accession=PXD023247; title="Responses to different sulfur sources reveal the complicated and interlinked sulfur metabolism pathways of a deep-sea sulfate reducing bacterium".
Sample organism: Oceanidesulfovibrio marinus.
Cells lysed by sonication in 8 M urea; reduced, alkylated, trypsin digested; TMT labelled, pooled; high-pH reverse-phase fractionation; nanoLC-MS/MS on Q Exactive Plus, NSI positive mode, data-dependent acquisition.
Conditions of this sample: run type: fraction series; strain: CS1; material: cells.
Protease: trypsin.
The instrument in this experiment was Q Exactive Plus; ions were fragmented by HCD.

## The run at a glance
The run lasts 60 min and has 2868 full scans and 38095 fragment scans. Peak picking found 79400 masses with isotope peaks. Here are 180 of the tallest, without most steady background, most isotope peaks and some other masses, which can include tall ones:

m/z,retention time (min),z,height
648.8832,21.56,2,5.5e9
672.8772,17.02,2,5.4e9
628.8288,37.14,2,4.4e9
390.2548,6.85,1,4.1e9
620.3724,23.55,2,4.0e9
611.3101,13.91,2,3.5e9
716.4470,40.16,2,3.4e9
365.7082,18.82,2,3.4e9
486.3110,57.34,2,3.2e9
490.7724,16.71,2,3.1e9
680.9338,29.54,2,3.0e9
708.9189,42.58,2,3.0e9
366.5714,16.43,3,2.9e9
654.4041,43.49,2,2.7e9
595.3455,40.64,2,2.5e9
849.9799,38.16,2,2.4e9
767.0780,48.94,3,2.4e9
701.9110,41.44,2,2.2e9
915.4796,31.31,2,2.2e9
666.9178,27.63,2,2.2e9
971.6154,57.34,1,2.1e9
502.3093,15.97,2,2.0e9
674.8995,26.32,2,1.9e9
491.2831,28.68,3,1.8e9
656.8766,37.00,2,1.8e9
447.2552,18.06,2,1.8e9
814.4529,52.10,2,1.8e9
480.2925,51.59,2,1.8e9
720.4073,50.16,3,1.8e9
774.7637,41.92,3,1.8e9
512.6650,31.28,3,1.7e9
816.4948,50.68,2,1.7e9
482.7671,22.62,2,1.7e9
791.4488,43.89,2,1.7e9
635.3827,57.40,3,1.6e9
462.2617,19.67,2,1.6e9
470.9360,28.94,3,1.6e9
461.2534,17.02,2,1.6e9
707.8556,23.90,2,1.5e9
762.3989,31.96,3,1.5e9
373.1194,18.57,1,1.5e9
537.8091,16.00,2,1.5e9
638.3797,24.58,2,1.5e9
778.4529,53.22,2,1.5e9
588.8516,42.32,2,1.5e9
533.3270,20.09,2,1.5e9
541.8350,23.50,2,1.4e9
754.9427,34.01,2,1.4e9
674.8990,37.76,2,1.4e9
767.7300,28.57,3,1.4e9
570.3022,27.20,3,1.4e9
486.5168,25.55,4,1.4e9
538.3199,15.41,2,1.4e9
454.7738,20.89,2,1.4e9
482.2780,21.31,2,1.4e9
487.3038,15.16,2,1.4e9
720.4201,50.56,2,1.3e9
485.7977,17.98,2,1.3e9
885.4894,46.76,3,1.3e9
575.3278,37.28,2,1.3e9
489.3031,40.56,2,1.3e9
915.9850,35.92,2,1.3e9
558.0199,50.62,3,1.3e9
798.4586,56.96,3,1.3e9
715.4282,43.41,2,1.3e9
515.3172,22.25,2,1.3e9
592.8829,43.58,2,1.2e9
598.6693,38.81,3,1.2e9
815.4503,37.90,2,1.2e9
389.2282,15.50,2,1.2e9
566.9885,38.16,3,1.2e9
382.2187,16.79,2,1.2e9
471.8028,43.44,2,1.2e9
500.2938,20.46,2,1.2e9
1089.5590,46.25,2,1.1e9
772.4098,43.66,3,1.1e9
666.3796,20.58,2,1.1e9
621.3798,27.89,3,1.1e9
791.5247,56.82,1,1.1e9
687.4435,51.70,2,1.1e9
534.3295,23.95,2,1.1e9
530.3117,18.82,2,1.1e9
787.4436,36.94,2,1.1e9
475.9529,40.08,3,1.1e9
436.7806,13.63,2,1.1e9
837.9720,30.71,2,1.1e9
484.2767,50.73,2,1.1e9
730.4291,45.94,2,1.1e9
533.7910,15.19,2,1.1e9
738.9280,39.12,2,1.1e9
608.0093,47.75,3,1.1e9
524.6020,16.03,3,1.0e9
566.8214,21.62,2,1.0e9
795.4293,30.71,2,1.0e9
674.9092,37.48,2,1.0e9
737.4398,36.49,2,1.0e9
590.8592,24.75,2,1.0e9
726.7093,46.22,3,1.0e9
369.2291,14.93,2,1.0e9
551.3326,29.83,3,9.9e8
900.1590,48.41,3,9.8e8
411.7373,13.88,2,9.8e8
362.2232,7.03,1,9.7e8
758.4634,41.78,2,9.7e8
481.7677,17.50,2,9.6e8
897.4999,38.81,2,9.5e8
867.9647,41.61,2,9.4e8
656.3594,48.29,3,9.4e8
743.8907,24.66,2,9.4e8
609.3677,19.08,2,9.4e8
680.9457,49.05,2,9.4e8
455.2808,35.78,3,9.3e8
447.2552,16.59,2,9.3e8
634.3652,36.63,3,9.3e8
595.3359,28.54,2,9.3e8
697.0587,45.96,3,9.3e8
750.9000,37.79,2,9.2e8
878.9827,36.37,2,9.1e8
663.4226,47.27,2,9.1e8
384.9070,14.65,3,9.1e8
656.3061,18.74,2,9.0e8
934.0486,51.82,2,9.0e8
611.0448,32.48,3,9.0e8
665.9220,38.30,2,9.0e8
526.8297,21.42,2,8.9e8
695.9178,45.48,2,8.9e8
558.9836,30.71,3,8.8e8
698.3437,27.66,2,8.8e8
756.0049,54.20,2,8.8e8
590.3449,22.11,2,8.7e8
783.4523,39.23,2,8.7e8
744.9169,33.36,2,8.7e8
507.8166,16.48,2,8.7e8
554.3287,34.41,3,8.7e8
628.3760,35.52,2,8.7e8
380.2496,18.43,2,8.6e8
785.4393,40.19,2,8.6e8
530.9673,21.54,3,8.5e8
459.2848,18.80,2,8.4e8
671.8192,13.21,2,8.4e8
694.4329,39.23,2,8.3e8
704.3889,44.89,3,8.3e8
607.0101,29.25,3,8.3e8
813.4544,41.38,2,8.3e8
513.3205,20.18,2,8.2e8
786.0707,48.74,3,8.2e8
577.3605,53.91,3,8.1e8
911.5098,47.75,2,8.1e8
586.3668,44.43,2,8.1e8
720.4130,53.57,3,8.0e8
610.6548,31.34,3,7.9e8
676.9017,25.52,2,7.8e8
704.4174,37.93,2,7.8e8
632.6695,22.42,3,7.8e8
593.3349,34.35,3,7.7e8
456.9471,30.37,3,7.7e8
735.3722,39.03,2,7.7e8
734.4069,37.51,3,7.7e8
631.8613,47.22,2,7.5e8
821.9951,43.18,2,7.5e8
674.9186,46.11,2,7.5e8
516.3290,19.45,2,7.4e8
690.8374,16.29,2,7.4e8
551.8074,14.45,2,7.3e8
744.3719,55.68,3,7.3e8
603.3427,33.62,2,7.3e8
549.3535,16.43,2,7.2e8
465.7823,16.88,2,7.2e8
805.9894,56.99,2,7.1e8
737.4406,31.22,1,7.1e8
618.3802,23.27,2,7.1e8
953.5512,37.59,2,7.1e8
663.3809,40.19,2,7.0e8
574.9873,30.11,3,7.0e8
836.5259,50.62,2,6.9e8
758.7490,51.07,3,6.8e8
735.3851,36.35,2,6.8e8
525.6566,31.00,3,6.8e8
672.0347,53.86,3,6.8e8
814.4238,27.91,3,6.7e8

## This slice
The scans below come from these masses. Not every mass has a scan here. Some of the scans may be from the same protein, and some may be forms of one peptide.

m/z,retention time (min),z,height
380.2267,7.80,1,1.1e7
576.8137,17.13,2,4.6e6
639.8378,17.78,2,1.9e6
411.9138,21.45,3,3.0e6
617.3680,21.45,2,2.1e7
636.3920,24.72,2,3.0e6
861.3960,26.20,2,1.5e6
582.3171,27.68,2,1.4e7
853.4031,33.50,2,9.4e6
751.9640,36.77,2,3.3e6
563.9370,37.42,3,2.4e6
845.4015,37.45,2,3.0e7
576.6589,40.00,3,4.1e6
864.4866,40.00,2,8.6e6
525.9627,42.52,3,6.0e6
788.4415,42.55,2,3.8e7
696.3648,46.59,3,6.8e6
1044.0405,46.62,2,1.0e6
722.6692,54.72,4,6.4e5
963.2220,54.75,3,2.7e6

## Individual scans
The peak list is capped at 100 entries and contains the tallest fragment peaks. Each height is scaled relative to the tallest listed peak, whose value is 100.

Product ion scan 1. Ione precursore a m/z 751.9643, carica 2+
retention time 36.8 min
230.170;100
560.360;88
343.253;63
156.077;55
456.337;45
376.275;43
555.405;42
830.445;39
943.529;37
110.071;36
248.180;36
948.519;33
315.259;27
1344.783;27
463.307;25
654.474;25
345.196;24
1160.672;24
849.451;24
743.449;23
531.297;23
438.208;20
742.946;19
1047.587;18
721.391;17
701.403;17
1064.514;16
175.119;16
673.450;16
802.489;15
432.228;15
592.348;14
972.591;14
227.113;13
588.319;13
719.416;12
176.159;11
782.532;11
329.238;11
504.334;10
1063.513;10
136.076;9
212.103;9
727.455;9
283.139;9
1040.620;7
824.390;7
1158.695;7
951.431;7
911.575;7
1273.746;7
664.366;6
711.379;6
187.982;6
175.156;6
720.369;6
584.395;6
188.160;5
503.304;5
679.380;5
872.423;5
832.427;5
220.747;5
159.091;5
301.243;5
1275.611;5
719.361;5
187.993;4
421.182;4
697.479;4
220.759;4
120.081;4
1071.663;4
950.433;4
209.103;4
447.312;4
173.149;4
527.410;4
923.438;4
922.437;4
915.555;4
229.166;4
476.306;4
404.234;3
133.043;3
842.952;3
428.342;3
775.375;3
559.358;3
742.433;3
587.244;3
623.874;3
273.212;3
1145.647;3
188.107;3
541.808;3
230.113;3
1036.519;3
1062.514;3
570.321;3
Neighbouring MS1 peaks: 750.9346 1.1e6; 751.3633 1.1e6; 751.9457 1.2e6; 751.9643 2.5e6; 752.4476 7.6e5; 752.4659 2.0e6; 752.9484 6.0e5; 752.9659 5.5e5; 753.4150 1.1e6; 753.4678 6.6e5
Proposed peptide: (+229.16)-ILVVQEESK(+229.16) - near certain
Protein: Thiamine thiazole synthase (thi4, A0A6P1ZGD2)
Fragment assignments:
230.170: whole tag
315.259: a1
343.253: b1
376.275: y1
428.342: a2
456.337: b2
463.307: y2
527.410: a3
555.405: b3
592.348: y3
654.474: b4
721.391: y4
743.449: precursor-NH3(2+)
782.532: b5
832.427: y5-NH3
849.451: y5
911.575: b6
948.519: y6
1040.620: b7
1047.587: y7
1160.672: y8

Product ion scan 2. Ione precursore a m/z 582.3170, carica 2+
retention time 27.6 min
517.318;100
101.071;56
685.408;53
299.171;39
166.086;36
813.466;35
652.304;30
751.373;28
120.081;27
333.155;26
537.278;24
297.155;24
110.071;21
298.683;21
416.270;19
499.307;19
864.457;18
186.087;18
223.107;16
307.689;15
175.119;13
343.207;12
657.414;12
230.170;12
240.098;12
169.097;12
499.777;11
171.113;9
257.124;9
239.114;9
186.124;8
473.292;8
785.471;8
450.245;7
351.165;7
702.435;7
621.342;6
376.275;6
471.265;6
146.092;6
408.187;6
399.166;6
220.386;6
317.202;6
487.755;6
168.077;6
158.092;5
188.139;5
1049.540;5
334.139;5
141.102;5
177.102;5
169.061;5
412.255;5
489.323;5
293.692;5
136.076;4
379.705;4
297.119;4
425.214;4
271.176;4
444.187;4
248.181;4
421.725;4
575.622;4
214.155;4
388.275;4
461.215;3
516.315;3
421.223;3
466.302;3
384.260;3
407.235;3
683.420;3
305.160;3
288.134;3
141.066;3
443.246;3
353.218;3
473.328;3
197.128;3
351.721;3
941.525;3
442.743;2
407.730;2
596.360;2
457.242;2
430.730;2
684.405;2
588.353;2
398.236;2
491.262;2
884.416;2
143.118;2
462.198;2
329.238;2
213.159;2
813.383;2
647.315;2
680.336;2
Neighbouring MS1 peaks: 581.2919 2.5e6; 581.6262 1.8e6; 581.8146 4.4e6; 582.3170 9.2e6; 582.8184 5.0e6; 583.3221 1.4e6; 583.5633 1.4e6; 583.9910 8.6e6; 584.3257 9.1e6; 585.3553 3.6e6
Proposed peptide: (+229.16)-SVTPAQQGF - near certain
Protein: peptidoglycan lytic exotransglycosylase (E8L03_19950, A0ABX6NLD6)
Fragment assignments:
101.071: immonium Q
120.081: immonium F
166.086: y1
223.107: y2
230.170: whole tag
297.155: PAQ internal
317.202: b1
333.155: y3-H2O
334.139: y3-NH3
351.165: y3
388.275: a2
416.270: b2
425.214: PAQQ internal
461.215: y4-H2O
462.198: y4-NH3
489.323: a3
499.307: b3-H2O
517.318: b3
596.360: b4-H2O
647.315: y6
657.414: a5
685.408: b5
785.471: a6
813.466: b6
941.525: b7

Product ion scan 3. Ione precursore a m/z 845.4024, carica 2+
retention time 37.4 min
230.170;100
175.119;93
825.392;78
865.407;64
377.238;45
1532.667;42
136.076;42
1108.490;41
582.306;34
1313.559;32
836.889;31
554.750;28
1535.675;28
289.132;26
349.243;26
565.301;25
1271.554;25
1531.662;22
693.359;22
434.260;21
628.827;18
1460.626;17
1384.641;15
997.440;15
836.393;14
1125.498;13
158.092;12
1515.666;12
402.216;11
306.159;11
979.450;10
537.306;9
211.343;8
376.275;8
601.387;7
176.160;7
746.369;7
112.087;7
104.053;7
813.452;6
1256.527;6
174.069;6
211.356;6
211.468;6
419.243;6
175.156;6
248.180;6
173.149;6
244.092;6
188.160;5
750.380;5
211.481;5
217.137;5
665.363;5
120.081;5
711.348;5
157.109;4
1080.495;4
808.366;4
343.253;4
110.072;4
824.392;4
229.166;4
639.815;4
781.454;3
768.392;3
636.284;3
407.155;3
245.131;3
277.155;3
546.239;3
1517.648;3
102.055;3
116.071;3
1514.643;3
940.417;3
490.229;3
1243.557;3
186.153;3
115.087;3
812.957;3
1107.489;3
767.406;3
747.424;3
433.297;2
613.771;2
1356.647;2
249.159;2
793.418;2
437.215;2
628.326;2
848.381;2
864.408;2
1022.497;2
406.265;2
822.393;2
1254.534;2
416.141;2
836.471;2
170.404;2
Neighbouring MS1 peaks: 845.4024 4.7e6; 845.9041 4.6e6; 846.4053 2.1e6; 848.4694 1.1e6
Proposed peptide: (+229.16)-FGMQGDNEYLMR - near certain
Protein: Protein-export membrane protein SecF (secF, A0A6P1ZKZ6)
Fragment assignments:
102.055: immonium E
104.053: immonium M
112.087: immonium R-NH3
120.081: immonium F
136.076: immonium Y
157.109: y1-H2O
158.092: y1-NH3
175.119: y1
217.137: LM-CO internal
230.170: whole tag
244.092: NE internal
245.131: LM internal
249.159: YL-CO internal
277.155: YL internal
289.132: y2-NH3
306.159: y2
349.243: a1
377.238: b1
402.216: y3-NH3
406.265: a2
407.155: NEY internal
416.141: GDNE internal
419.243: y3
434.260: b2
537.306: a3
565.301: b3
582.306: y4
665.363: a4
693.359: b4
711.348: y5
750.380: b5
808.366: y6-NH3
825.392: y6
836.393: precursor-H2O(2+)
836.889: precursor-NH3(2+)
848.381: b6-NH3
865.407: b6
940.417: y7
979.450: b7
997.440: y8
1080.495: a8
1107.489: y9-H2O
1108.490: b8
1125.498: y9
1243.557: a9
1254.534: b9-NH3
1256.527: y10
1271.554: b9
1313.559: y11
1356.647: a10
1384.641: b10

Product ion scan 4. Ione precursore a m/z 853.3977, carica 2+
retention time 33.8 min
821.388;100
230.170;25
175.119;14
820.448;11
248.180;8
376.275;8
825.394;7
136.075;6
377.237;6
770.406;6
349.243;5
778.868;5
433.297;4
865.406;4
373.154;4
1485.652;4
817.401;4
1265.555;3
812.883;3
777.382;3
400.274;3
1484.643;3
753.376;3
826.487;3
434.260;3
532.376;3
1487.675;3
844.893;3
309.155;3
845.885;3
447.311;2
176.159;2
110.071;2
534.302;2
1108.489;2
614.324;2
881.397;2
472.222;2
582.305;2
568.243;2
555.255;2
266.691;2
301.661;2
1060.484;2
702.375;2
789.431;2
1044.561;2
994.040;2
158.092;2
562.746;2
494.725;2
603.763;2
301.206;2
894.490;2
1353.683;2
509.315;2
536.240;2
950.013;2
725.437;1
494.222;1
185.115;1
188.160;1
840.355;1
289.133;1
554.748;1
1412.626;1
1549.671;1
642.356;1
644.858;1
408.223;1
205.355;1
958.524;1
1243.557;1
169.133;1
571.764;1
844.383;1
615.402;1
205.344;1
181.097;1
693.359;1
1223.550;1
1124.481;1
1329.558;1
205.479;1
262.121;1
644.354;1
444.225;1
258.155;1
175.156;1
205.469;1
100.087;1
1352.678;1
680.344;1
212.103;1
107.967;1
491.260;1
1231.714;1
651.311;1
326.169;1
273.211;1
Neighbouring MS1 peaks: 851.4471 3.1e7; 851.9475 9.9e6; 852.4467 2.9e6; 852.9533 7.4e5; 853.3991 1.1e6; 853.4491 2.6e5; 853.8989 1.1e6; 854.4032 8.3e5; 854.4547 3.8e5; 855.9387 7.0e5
Against scan 3, the neutral mass is about 15.99 Da heavier. Shared peaks include that scan's b1, b2, y1, y4 and y6. Moved by the same mass: that scan's b6 to 881.397, b8 to 1124.481, y11 to 1329.558.
Proposed peptide: (+229.16)-FGM(+15.99)QGDNEYLMR - very likely
Protein: Protein-export membrane protein SecF (secF, A0A6P1ZKZ6)
Fragment assignments:
136.075: immonium Y
158.092: y1-NH3
175.119: y1
230.170: whole tag
289.133: y2-NH3
349.243: a1
377.237: b1
434.260: b2
582.305: y4
702.375: b5-CH4SO
817.401: b6-CH4SO
825.394: y6
844.383: precursor-H2O(2+)
844.893: precursor-NH3(2+)
881.397: b6
1060.484: b8-CH4SO
1124.481: b8
1223.550: b9-CH4SO
1265.555: y11-CH4SO
1329.558: y11

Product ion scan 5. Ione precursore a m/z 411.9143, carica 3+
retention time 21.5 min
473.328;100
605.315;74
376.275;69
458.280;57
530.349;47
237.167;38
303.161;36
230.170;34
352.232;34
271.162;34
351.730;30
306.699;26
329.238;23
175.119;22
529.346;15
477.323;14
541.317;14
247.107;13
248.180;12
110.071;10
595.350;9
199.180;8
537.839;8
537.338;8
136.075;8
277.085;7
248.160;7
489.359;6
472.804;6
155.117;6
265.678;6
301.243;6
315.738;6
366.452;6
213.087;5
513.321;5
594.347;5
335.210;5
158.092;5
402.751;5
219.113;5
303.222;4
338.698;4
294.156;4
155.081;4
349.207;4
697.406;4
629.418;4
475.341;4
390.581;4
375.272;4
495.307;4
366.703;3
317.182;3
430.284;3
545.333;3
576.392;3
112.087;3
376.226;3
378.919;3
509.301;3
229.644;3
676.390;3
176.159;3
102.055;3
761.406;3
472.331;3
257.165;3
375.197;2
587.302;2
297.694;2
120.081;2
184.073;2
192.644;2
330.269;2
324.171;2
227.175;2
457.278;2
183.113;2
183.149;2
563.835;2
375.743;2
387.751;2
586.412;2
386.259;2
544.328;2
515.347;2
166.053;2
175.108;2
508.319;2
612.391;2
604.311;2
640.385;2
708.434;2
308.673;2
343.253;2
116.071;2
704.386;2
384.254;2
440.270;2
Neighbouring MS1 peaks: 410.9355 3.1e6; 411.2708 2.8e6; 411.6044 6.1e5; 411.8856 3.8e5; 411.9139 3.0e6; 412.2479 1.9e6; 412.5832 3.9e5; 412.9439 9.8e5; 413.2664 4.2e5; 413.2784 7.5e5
Proposed peptide: (+229.16)-VEM(+15.99)VGPK(+229.16) - near certain
Protein: Protein-export membrane protein SecF (secF, A0A6P1ZKZ6)
Fragment assignments:
102.055: immonium E
155.081: GP internal
230.170: whole tag
237.167: y2(2+)
257.165: y3-NH3(2+)
265.678: y3(2+)
277.085: EM(+15.99) internal
301.243: a1
306.699: y4-NH3(2+)
329.238: b1
376.275: y1
390.581: precursor-CH4SO(3+)
430.284: a2
440.270: b2-H2O
458.280: b2
473.328: y2
513.321: y3-NH3
530.349: y3
541.317: b3-CH4SO
587.302: b3-H2O
605.315: b3
612.391: y4-NH3
629.418: y4
640.385: b4-CH4SO
676.390: a4
697.406: b5-CH4SO
704.386: b4
761.406: b5

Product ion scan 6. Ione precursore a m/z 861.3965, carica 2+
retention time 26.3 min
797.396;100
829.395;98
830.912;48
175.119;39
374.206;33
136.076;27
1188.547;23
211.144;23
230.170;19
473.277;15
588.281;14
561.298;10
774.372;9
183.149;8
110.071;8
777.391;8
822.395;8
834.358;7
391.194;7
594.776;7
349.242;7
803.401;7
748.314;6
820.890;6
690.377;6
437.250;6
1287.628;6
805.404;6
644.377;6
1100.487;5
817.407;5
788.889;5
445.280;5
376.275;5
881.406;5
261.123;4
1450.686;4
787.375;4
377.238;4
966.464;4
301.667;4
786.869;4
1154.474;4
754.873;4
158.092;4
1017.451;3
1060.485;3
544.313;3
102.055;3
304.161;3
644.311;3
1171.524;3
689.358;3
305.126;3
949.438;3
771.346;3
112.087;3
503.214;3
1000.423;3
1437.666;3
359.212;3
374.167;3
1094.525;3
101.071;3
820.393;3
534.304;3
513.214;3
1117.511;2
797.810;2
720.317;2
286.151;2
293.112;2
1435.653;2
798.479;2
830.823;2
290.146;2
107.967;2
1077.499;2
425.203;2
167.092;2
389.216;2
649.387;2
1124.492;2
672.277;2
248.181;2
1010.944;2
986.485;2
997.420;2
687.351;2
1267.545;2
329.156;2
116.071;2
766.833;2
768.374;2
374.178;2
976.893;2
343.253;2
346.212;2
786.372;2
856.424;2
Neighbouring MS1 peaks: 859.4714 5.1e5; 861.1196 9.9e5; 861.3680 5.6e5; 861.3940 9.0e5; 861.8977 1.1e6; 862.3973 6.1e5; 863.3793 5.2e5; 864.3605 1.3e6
Relative to scan 4, the neutral mass is about 16.00 Da heavier. Shared peaks include scan 4's b1, b6, b8 and y1.
Proposed peptide: (+229.16)-FGM(+15.99)QGDNEYLM(+15.99)R - very likely
Protein: Protein-export membrane protein SecF (secF, A0A6P1ZKZ6)
Fragment assignments:
101.071: immonium Q
102.055: immonium E
112.087: immonium R-NH3
136.076: immonium Y
158.092: y1-NH3
175.119: y1
230.170: whole tag
305.126: y2-NH3
349.242: a1
377.238: b1
534.304: y4-CH4SO
777.391: y6-CH4SO
817.407: b6-CH4SO
829.395: precursor-CH4SO(2+)
881.406: b6
949.438: y8-CH4SO
1060.485: b8-CH4SO
1077.499: y9-CH4SO
1124.492: b8

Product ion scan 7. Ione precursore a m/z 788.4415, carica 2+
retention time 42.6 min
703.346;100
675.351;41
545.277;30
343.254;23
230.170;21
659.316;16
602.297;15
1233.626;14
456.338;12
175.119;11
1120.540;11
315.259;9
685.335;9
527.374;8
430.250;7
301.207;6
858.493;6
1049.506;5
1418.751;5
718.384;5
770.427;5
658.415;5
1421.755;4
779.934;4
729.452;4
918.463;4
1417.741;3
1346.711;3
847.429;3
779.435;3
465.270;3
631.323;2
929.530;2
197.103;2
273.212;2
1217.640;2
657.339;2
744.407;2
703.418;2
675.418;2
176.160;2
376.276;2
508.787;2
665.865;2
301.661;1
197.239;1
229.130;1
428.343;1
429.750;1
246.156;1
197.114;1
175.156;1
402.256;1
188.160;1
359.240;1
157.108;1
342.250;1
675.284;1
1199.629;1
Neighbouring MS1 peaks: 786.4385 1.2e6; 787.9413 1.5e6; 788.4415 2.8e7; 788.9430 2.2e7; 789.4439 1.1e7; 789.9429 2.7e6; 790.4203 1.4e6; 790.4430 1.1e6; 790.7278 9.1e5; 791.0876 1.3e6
Proposed peptide: (+229.16)-IIAMAEASSNLAR - near certain
Protein: Glutamyl-tRNA(Gln) amidotransferase subunit A (gatA, A0ABX6NMF5)
Fragment assignments:
157.108: y1-H2O
175.119: y1
229.130: y2-NH3
230.170: whole tag
246.156: y2
315.259: a1
343.254: b1
359.240: y3
428.343: a2
456.338: b2
527.374: b3
658.415: b4
718.384: y7
729.452: b5
779.435: precursor-H2O(2+)
779.934: precursor-H2O(2+) iso1
847.429: y8
858.493: b6
918.463: y9
929.530: b7
1049.506: y10
1120.540: y11
1199.629: b10-H2O
1217.640: b10
1233.626: y12

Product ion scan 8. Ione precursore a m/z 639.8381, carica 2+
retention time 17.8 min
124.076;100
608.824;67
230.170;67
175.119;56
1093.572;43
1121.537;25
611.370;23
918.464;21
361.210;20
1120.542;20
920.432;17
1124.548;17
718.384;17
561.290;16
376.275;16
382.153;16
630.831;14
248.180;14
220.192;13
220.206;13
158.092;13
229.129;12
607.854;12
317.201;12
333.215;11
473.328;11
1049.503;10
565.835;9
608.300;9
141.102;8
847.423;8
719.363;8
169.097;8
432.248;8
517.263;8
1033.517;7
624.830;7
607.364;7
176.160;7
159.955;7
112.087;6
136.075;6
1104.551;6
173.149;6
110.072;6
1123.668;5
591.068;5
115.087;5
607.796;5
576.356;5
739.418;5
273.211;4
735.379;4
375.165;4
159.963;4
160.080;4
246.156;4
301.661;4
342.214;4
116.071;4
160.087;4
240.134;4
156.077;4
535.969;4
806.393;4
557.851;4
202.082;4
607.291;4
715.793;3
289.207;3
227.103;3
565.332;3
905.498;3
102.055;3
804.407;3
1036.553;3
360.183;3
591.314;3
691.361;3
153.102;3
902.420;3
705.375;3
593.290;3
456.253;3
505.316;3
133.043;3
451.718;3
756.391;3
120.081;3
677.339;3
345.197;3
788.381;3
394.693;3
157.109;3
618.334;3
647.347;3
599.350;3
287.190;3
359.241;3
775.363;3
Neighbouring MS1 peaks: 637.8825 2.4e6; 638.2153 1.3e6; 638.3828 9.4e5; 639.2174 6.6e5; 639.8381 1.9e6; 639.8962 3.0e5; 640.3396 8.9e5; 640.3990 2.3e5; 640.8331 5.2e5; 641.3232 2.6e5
Relative to scan 7, this peptide measures about 297.21 Da lighter. The peaks in common include scan 7's y1, y2, y3, y7, y8 and y9. Shifted by that mass: that scan's b4 to 361.210 (b1 here), b5 to 432.248 (b2 here), b6 to 561.290 (b3 here), b10 to 920.432 (b7 here).
Proposed peptide: (+229.16)-MAEASSNLAR - near certain
Protein: Glutamyl-tRNA(Gln) amidotransferase subunit A (gatA, A0ABX6NMF5)
Fragment assignments:
102.055: immonium E
112.087: immonium R-NH3
157.109: y1-H2O
158.092: y1-NH3
175.119: y1
229.129: y2-NH3
230.170: whole tag
246.156: y2
333.215: a1
342.214: y3-NH3
359.241: y3
361.210: b1
432.248: b2
456.253: y4-NH3
561.290: b3
630.831: precursor-H2O(2+)
647.347: y6
691.361: a5
718.384: y7
719.363: b5
788.381: b6-H2O
806.393: b6
847.423: y8
902.420: b7-H2O
918.464: y9
920.432: b7
1033.517: b8
1104.551: b9

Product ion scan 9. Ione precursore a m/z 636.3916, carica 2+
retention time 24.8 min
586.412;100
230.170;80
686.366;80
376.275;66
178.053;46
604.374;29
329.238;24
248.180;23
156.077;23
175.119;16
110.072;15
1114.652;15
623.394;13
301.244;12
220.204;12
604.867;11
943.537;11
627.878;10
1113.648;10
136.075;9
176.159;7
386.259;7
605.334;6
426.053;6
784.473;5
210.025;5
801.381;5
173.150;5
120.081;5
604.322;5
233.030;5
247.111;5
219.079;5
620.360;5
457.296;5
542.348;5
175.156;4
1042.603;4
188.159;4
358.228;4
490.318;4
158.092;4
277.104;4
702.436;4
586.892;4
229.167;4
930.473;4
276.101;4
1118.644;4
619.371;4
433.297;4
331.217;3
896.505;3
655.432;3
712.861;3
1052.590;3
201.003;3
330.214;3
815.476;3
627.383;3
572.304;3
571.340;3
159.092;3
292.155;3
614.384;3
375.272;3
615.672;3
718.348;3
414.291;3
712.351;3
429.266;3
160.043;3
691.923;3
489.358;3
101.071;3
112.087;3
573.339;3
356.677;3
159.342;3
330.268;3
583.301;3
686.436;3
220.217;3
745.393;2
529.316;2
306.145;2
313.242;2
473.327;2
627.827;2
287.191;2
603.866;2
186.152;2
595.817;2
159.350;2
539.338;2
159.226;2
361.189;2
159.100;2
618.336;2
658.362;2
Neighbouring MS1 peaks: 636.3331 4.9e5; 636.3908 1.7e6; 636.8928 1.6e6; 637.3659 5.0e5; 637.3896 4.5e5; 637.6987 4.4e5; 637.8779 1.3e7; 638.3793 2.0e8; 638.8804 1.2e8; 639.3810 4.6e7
Proposed peptide: (+229.16)-VGANDPIK(+229.16) - near certain
Protein: PAS domain-containing protein (DQK91_10345, A0A6P1ZG63)
Fragment assignments:
230.170: whole tag
301.244: a1
329.238: b1
376.275: y1
386.259: b2
457.296: b3
489.358: y2
571.340: b4
586.412: y3
627.383: precursor-H2O(2+)
627.878: precursor-NH3(2+)
686.366: b5
815.476: y5
896.505: b7
943.537: y7

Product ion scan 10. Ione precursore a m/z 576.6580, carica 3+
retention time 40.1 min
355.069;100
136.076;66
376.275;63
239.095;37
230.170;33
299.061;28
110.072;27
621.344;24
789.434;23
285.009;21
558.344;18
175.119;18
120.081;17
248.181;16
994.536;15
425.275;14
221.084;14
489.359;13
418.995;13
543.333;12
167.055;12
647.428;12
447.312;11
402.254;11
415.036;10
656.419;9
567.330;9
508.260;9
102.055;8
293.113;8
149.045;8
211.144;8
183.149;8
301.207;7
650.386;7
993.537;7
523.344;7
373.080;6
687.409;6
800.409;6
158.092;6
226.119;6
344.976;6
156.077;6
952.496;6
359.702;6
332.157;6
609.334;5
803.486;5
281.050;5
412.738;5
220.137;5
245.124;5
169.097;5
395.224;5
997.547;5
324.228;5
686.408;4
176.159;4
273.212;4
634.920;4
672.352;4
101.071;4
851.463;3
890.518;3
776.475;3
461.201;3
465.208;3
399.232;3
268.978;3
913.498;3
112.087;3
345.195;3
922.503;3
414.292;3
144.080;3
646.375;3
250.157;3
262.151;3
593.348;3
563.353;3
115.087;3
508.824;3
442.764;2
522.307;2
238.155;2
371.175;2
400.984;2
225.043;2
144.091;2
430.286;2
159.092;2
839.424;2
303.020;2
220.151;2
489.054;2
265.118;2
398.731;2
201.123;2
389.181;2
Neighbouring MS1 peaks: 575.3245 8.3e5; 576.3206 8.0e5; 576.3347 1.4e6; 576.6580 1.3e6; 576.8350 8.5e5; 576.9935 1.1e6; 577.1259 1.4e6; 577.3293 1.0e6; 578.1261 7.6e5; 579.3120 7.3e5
Proposed peptide: (+229.16)-DYIPAYEASLK(+229.16) - near certain
Protein: peptidoglycan lytic exotransglycosylase (E8L03_19950, A0ABX6NLD6)
Fragment assignments:
102.055: immonium E
136.076: immonium Y
230.170: whole tag
332.157: PAY internal
345.195: b1
376.275: y1
461.201: PAYE internal
489.359: y2
508.260: b2
593.348: a3
621.344: b3
647.428: y4
776.475: y5
789.434: b5
922.503: y6-NH3
952.496: b6
993.537: y7-NH3

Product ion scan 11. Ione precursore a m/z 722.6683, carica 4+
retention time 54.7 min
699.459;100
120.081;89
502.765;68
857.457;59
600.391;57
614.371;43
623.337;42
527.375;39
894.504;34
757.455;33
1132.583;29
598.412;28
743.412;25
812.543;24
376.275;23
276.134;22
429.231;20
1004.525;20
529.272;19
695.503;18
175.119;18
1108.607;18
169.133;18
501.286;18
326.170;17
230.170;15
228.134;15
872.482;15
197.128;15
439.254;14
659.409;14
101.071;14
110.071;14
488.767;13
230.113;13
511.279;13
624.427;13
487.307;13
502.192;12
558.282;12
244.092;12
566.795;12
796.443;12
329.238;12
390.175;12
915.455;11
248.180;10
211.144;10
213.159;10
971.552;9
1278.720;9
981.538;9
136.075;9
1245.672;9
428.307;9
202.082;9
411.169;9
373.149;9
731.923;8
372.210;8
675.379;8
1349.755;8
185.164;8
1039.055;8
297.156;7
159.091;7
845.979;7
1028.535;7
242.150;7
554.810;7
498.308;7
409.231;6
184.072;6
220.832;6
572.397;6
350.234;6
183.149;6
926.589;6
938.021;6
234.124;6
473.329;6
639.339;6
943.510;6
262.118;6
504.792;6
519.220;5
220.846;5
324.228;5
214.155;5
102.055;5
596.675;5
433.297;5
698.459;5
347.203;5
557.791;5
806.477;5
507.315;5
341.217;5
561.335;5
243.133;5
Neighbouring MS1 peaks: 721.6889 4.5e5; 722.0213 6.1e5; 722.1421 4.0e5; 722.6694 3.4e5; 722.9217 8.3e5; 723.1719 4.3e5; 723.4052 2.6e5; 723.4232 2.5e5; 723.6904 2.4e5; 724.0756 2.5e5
Proposed peptide: (+229.16)-VTGLVINSSPVEIAGLHVDPVTIATR - near certain
Protein: Thiamine thiazole synthase (thi4, A0A6P1ZGD2)
Fragment assignments:
102.055: immonium E
110.071: immonium H
175.119: y1
230.170: whole tag
242.150: IAG internal
326.170: PVE internal
329.238: b1
347.203: y3
439.254: PVEI internal
487.307: b3
554.810: y10(2+)
561.335: y5
572.397: a4
596.675: y17(3+)
600.391: b4
675.379: y13(2+)
699.459: b5
731.923: y14(2+)
757.455: y7
796.443: y15(2+)
812.543: b6
845.979: y16(2+)
872.482: y8
894.504: y17(2+)
926.589: b7
938.021: y18(2+)
971.552: y9
981.538: y19(2+)
1108.607: y10
1278.720: y12
1349.755: y13

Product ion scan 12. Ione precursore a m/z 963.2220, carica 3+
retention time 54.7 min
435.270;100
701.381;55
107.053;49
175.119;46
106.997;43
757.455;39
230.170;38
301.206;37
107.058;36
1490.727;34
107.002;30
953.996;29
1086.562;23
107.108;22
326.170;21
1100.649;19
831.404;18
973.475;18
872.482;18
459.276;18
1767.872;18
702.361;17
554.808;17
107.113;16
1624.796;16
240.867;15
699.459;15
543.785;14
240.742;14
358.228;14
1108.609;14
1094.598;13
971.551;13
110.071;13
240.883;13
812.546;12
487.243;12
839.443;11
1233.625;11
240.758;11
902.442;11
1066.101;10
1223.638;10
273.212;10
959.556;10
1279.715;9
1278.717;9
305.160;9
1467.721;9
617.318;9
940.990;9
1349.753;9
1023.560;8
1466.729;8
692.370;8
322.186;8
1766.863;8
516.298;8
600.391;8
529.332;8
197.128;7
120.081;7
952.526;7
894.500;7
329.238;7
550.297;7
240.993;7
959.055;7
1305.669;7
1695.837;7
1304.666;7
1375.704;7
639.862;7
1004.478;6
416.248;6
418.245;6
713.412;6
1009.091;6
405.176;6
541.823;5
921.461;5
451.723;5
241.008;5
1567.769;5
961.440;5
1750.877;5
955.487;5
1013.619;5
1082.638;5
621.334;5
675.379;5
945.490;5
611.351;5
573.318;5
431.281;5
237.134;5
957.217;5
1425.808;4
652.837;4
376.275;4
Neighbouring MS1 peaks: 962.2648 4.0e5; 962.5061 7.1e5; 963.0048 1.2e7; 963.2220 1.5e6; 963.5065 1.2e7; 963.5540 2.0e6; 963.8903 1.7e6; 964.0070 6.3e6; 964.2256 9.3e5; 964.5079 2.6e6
Same neutral mass as scan 11, in a different charge state and at about the same time. Shared peaks include that scan's y8, y9, y10, y10(2+), y12, y13, y13(2+) and y17(2+).
Proposed peptide: (+229.16)-VTGLVINSSPVEIAGLHVDPVTIATR - near certain
Protein: Thiamine thiazole synthase (thi4, A0A6P1ZGD2)
Fragment assignments:
110.071: immonium H
175.119: y1
230.170: whole tag
326.170: PVE internal
329.238: b1
554.808: y10(2+)
600.391: b4
611.351: y11(2+)
639.862: y12(2+)
675.379: y13(2+)
699.459: b5
757.455: y7
812.546: b6
872.482: y8
894.500: y17(2+)
957.217: precursor-H2O(3+)
959.055: b17(2+)
959.556: b17(2+) iso1
971.551: y9
1013.619: b8
1066.101: b19(2+)
1082.638: b9-H2O
1100.649: b9
1108.609: y10
1278.717: y12
1279.715: y12 iso1
1349.753: y13
1425.808: b12
Likely interfering peptide: (+229.16)-AGTGGEEAALFAADLFR (2+), giving y2 322.186, b2 358.228, y3 435.270, b3 459.276, b4 516.298, y4 550.297, b5 573.318, y5 621.334, y6 692.370, b6 702.361, b7 831.404, y7 839.443, b8 902.442, y8 952.526, b9 973.475, y9 1023.560, b10 1086.562, y10 1094.598, y11 1223.638, b11 1233.625, b12 1304.666, b13 1375.704, y14 1466.729, b14 1490.727, y15 1567.769, y16 1624.796, b16 1750.877

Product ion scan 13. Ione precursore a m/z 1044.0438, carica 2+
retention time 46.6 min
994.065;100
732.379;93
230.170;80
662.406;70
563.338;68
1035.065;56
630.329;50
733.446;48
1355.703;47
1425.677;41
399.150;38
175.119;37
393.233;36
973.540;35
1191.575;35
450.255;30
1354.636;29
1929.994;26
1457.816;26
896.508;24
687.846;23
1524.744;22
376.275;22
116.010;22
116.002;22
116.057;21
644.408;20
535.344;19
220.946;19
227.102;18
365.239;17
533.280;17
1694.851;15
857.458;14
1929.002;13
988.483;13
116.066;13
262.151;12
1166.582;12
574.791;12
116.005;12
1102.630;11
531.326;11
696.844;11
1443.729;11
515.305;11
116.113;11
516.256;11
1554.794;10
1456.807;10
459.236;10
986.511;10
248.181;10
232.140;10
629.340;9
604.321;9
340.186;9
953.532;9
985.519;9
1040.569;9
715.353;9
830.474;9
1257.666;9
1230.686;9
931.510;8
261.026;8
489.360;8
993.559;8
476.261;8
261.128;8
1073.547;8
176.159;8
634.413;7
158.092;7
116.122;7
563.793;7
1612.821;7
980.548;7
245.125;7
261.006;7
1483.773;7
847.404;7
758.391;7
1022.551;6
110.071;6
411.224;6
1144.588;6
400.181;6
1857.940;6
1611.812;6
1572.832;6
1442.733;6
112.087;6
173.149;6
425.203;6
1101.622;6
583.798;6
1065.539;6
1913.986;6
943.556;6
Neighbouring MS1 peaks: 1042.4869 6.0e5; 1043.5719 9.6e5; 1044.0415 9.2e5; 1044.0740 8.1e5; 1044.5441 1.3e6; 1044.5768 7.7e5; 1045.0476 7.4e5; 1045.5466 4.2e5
Proposed peptide: (+229.16)-YGLVAYGSSLDQAGPFGR - near certain
Protein: Glutamyl-tRNA(Gln) amidotransferase subunit A (gatA, A0ABX6NMF5)
Fragment assignments:
112.087: immonium R-NH3
158.092: y1-NH3
175.119: y1
230.170: whole tag
232.140: y2
365.239: a1
393.233: b1
450.255: b2
459.236: y4-NH3
476.261: y4
516.256: y5-NH3
533.280: y5
535.344: a3
563.338: b3
604.321: y6
634.413: a4
662.406: b4
715.353: y7-NH3
732.379: y7
733.446: b5
847.404: y8
896.508: b6
953.532: b7
1022.551: b8-H2O
1040.569: b8
1191.575: y12
1354.636: y13
1355.703: b11
1425.677: y14
1483.773: b12
1524.744: y15
1554.794: b13
1611.812: b14
1612.821: b14 iso1
1694.851: y17

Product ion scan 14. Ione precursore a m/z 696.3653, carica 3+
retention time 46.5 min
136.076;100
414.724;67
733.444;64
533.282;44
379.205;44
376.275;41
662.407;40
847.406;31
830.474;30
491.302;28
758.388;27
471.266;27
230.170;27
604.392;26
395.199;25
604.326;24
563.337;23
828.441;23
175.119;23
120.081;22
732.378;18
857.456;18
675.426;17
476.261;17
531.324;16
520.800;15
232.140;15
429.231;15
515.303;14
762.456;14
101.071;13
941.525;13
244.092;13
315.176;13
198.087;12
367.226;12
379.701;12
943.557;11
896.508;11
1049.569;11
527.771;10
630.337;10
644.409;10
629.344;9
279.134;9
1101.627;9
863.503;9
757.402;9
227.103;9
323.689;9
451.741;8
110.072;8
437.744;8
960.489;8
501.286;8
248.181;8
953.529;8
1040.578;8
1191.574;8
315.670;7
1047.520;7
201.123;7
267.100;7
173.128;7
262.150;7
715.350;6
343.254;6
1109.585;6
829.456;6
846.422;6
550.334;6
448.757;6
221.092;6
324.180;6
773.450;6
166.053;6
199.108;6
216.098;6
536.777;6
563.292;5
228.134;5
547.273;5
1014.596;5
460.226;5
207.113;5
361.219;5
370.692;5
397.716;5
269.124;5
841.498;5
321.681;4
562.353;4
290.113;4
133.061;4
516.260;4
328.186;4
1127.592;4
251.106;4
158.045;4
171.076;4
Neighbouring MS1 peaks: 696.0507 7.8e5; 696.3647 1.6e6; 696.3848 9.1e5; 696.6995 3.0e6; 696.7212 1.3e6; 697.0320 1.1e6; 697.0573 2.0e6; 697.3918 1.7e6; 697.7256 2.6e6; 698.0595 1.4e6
The same neutral mass as scan 13, at another charge and at about the same time. Shared peaks include scan 13's b7, y1, y2, y4, y5, y7, y8 and y12.
Proposed peptide: (+229.16)-YGLVAYGSSLDQAGPFGR - near certain
Protein: Glutamyl-tRNA(Gln) amidotransferase subunit A (gatA, A0ABX6NMF5)
Fragment assignments:
101.071: immonium Q
120.081: immonium F
136.076: immonium Y
175.119: y1
230.170: whole tag
232.140: y2
379.205: y3
476.261: y4
516.260: y5-NH3
533.282: y5
563.337: b3
662.407: b4
715.350: y7-NH3
732.378: y7
733.444: b5
847.406: y8
896.508: b6
953.529: b7
960.489: y9
1047.520: y10
1109.585: b9-H2O
1127.592: b9
1191.574: y12
Likely interfering peptide: (+229.16)-EAAQQALVDATSALDK(+229.16) (3+), giving y1 376.275, y2 491.302, b3 501.286, b4 629.344, y4 675.426, b5 757.402, y5 762.456, b6 828.441, y6 863.503, b7 941.525, y8 1049.569

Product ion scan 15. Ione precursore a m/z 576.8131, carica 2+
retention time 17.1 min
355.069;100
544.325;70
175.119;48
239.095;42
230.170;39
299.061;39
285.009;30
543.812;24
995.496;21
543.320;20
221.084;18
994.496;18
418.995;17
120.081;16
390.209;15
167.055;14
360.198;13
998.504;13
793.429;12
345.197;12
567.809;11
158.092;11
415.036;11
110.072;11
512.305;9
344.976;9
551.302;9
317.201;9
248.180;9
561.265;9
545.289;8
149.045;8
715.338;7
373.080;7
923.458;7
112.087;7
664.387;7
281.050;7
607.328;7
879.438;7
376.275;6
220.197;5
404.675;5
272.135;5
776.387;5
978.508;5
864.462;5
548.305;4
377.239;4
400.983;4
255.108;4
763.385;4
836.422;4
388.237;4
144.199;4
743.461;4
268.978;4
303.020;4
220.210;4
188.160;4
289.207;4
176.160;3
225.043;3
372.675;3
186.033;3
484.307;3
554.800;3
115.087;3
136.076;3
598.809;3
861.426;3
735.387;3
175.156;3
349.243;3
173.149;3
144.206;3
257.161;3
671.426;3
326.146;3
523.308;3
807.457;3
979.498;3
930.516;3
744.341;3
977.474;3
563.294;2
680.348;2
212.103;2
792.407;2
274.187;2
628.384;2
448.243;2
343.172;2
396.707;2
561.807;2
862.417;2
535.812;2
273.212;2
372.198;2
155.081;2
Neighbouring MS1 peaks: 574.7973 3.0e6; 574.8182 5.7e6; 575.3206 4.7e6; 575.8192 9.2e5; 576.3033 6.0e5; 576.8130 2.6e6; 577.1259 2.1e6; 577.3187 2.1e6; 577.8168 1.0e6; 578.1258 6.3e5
Proposed peptide: (+229.16)-FTEQGSVR - very likely
Protein: histidine kinase (E8L03_19795, A0ABX6NK83)
Fragment assignments:
112.087: immonium R-NH3
120.081: immonium F
158.092: y1-NH3
175.119: y1
230.170: whole tag
257.161: y2-NH3
274.187: y2
349.243: a1
377.239: b1
567.809: precursor-H2O(2+)
607.328: b3
735.387: b4
776.387: y7
792.407: b5
861.426: b6-H2O
862.417: b6-NH3
879.438: b6
978.508: b7

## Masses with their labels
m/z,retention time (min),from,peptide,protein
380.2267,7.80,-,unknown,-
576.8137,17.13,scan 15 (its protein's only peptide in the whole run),(+229.16)-FTEQGSVR,histidine kinase (A0ABX6NK83) (rests on one peptide)
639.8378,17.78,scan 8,(+229.16)-MAEASSNLAR,gatA
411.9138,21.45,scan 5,(+229.16)-VEM(+15.99)VGPK(+229.16),secF
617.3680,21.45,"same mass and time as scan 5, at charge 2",(+229.16)-VEM(+15.99)VGPK(+229.16),secF
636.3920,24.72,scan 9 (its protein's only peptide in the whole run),(+229.16)-VGANDPIK(+229.16),PAS domain-containing protein (A0A6P1ZG63) (rests on one peptide)
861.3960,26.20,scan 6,(+229.16)-FGM(+15.99)QGDNEYLM(+15.99)R,secF
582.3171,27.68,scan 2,(+229.16)-SVTPAQQGF,peptidoglycan lytic exotransglycosylase (A0ABX6NLD6)
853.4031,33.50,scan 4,(+229.16)-FGM(+15.99)QGDNEYLMR,secF
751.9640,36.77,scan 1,(+229.16)-ILVVQEESK(+229.16),thi4
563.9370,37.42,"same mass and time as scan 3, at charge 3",(+229.16)-FGMQGDNEYLMR,secF
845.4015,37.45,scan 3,(+229.16)-FGMQGDNEYLMR,secF
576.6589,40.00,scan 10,(+229.16)-DYIPAYEASLK(+229.16),peptidoglycan lytic exotransglycosylase (A0ABX6NLD6)
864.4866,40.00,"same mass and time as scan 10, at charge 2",(+229.16)-DYIPAYEASLK(+229.16),peptidoglycan lytic exotransglycosylase (A0ABX6NLD6)
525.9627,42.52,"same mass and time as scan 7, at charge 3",(+229.16)-IIAMAEASSNLAR,gatA
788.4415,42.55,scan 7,(+229.16)-IIAMAEASSNLAR,gatA
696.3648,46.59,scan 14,(+229.16)-YGLVAYGSSLDQAGPFGR,gatA
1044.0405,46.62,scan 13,(+229.16)-YGLVAYGSSLDQAGPFGR,gatA
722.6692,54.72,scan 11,(+229.16)-VTGLVINSSPVEIAGLHVDPVTIATR,thi4
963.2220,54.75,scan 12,(+229.16)-VTGLVINSSPVEIAGLHVDPVTIATR,thi4

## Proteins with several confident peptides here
- Scans 1, 11 and 12: 2 peptides of Thiamine thiazole synthase (thi4, A0A6P1ZGD2). These scans cover residues 75-83 and 143-168 of its 267 residues.
- Scans 2 and 10: 2 peptides of peptidoglycan lytic exotransglycosylase (E8L03_19950, A0ABX6NLD6). These scans cover residues 48-56 and 61-71 of its 374 residues.
- Scans 3, 4, 5 and 6: 2 peptides of Protein-export membrane protein SecF (secF, A0A6P1ZKZ6). These scans cover residues 84-95 and 128-134 of its 358 residues.
- Scans 7, 8, 13 and 14: 3 peptides of Glutamyl-tRNA(Gln) amidotransferase subunit A (gatA, A0ABX6NMF5). These scans cover residues 200-217 and 312-324 of its 490 residues.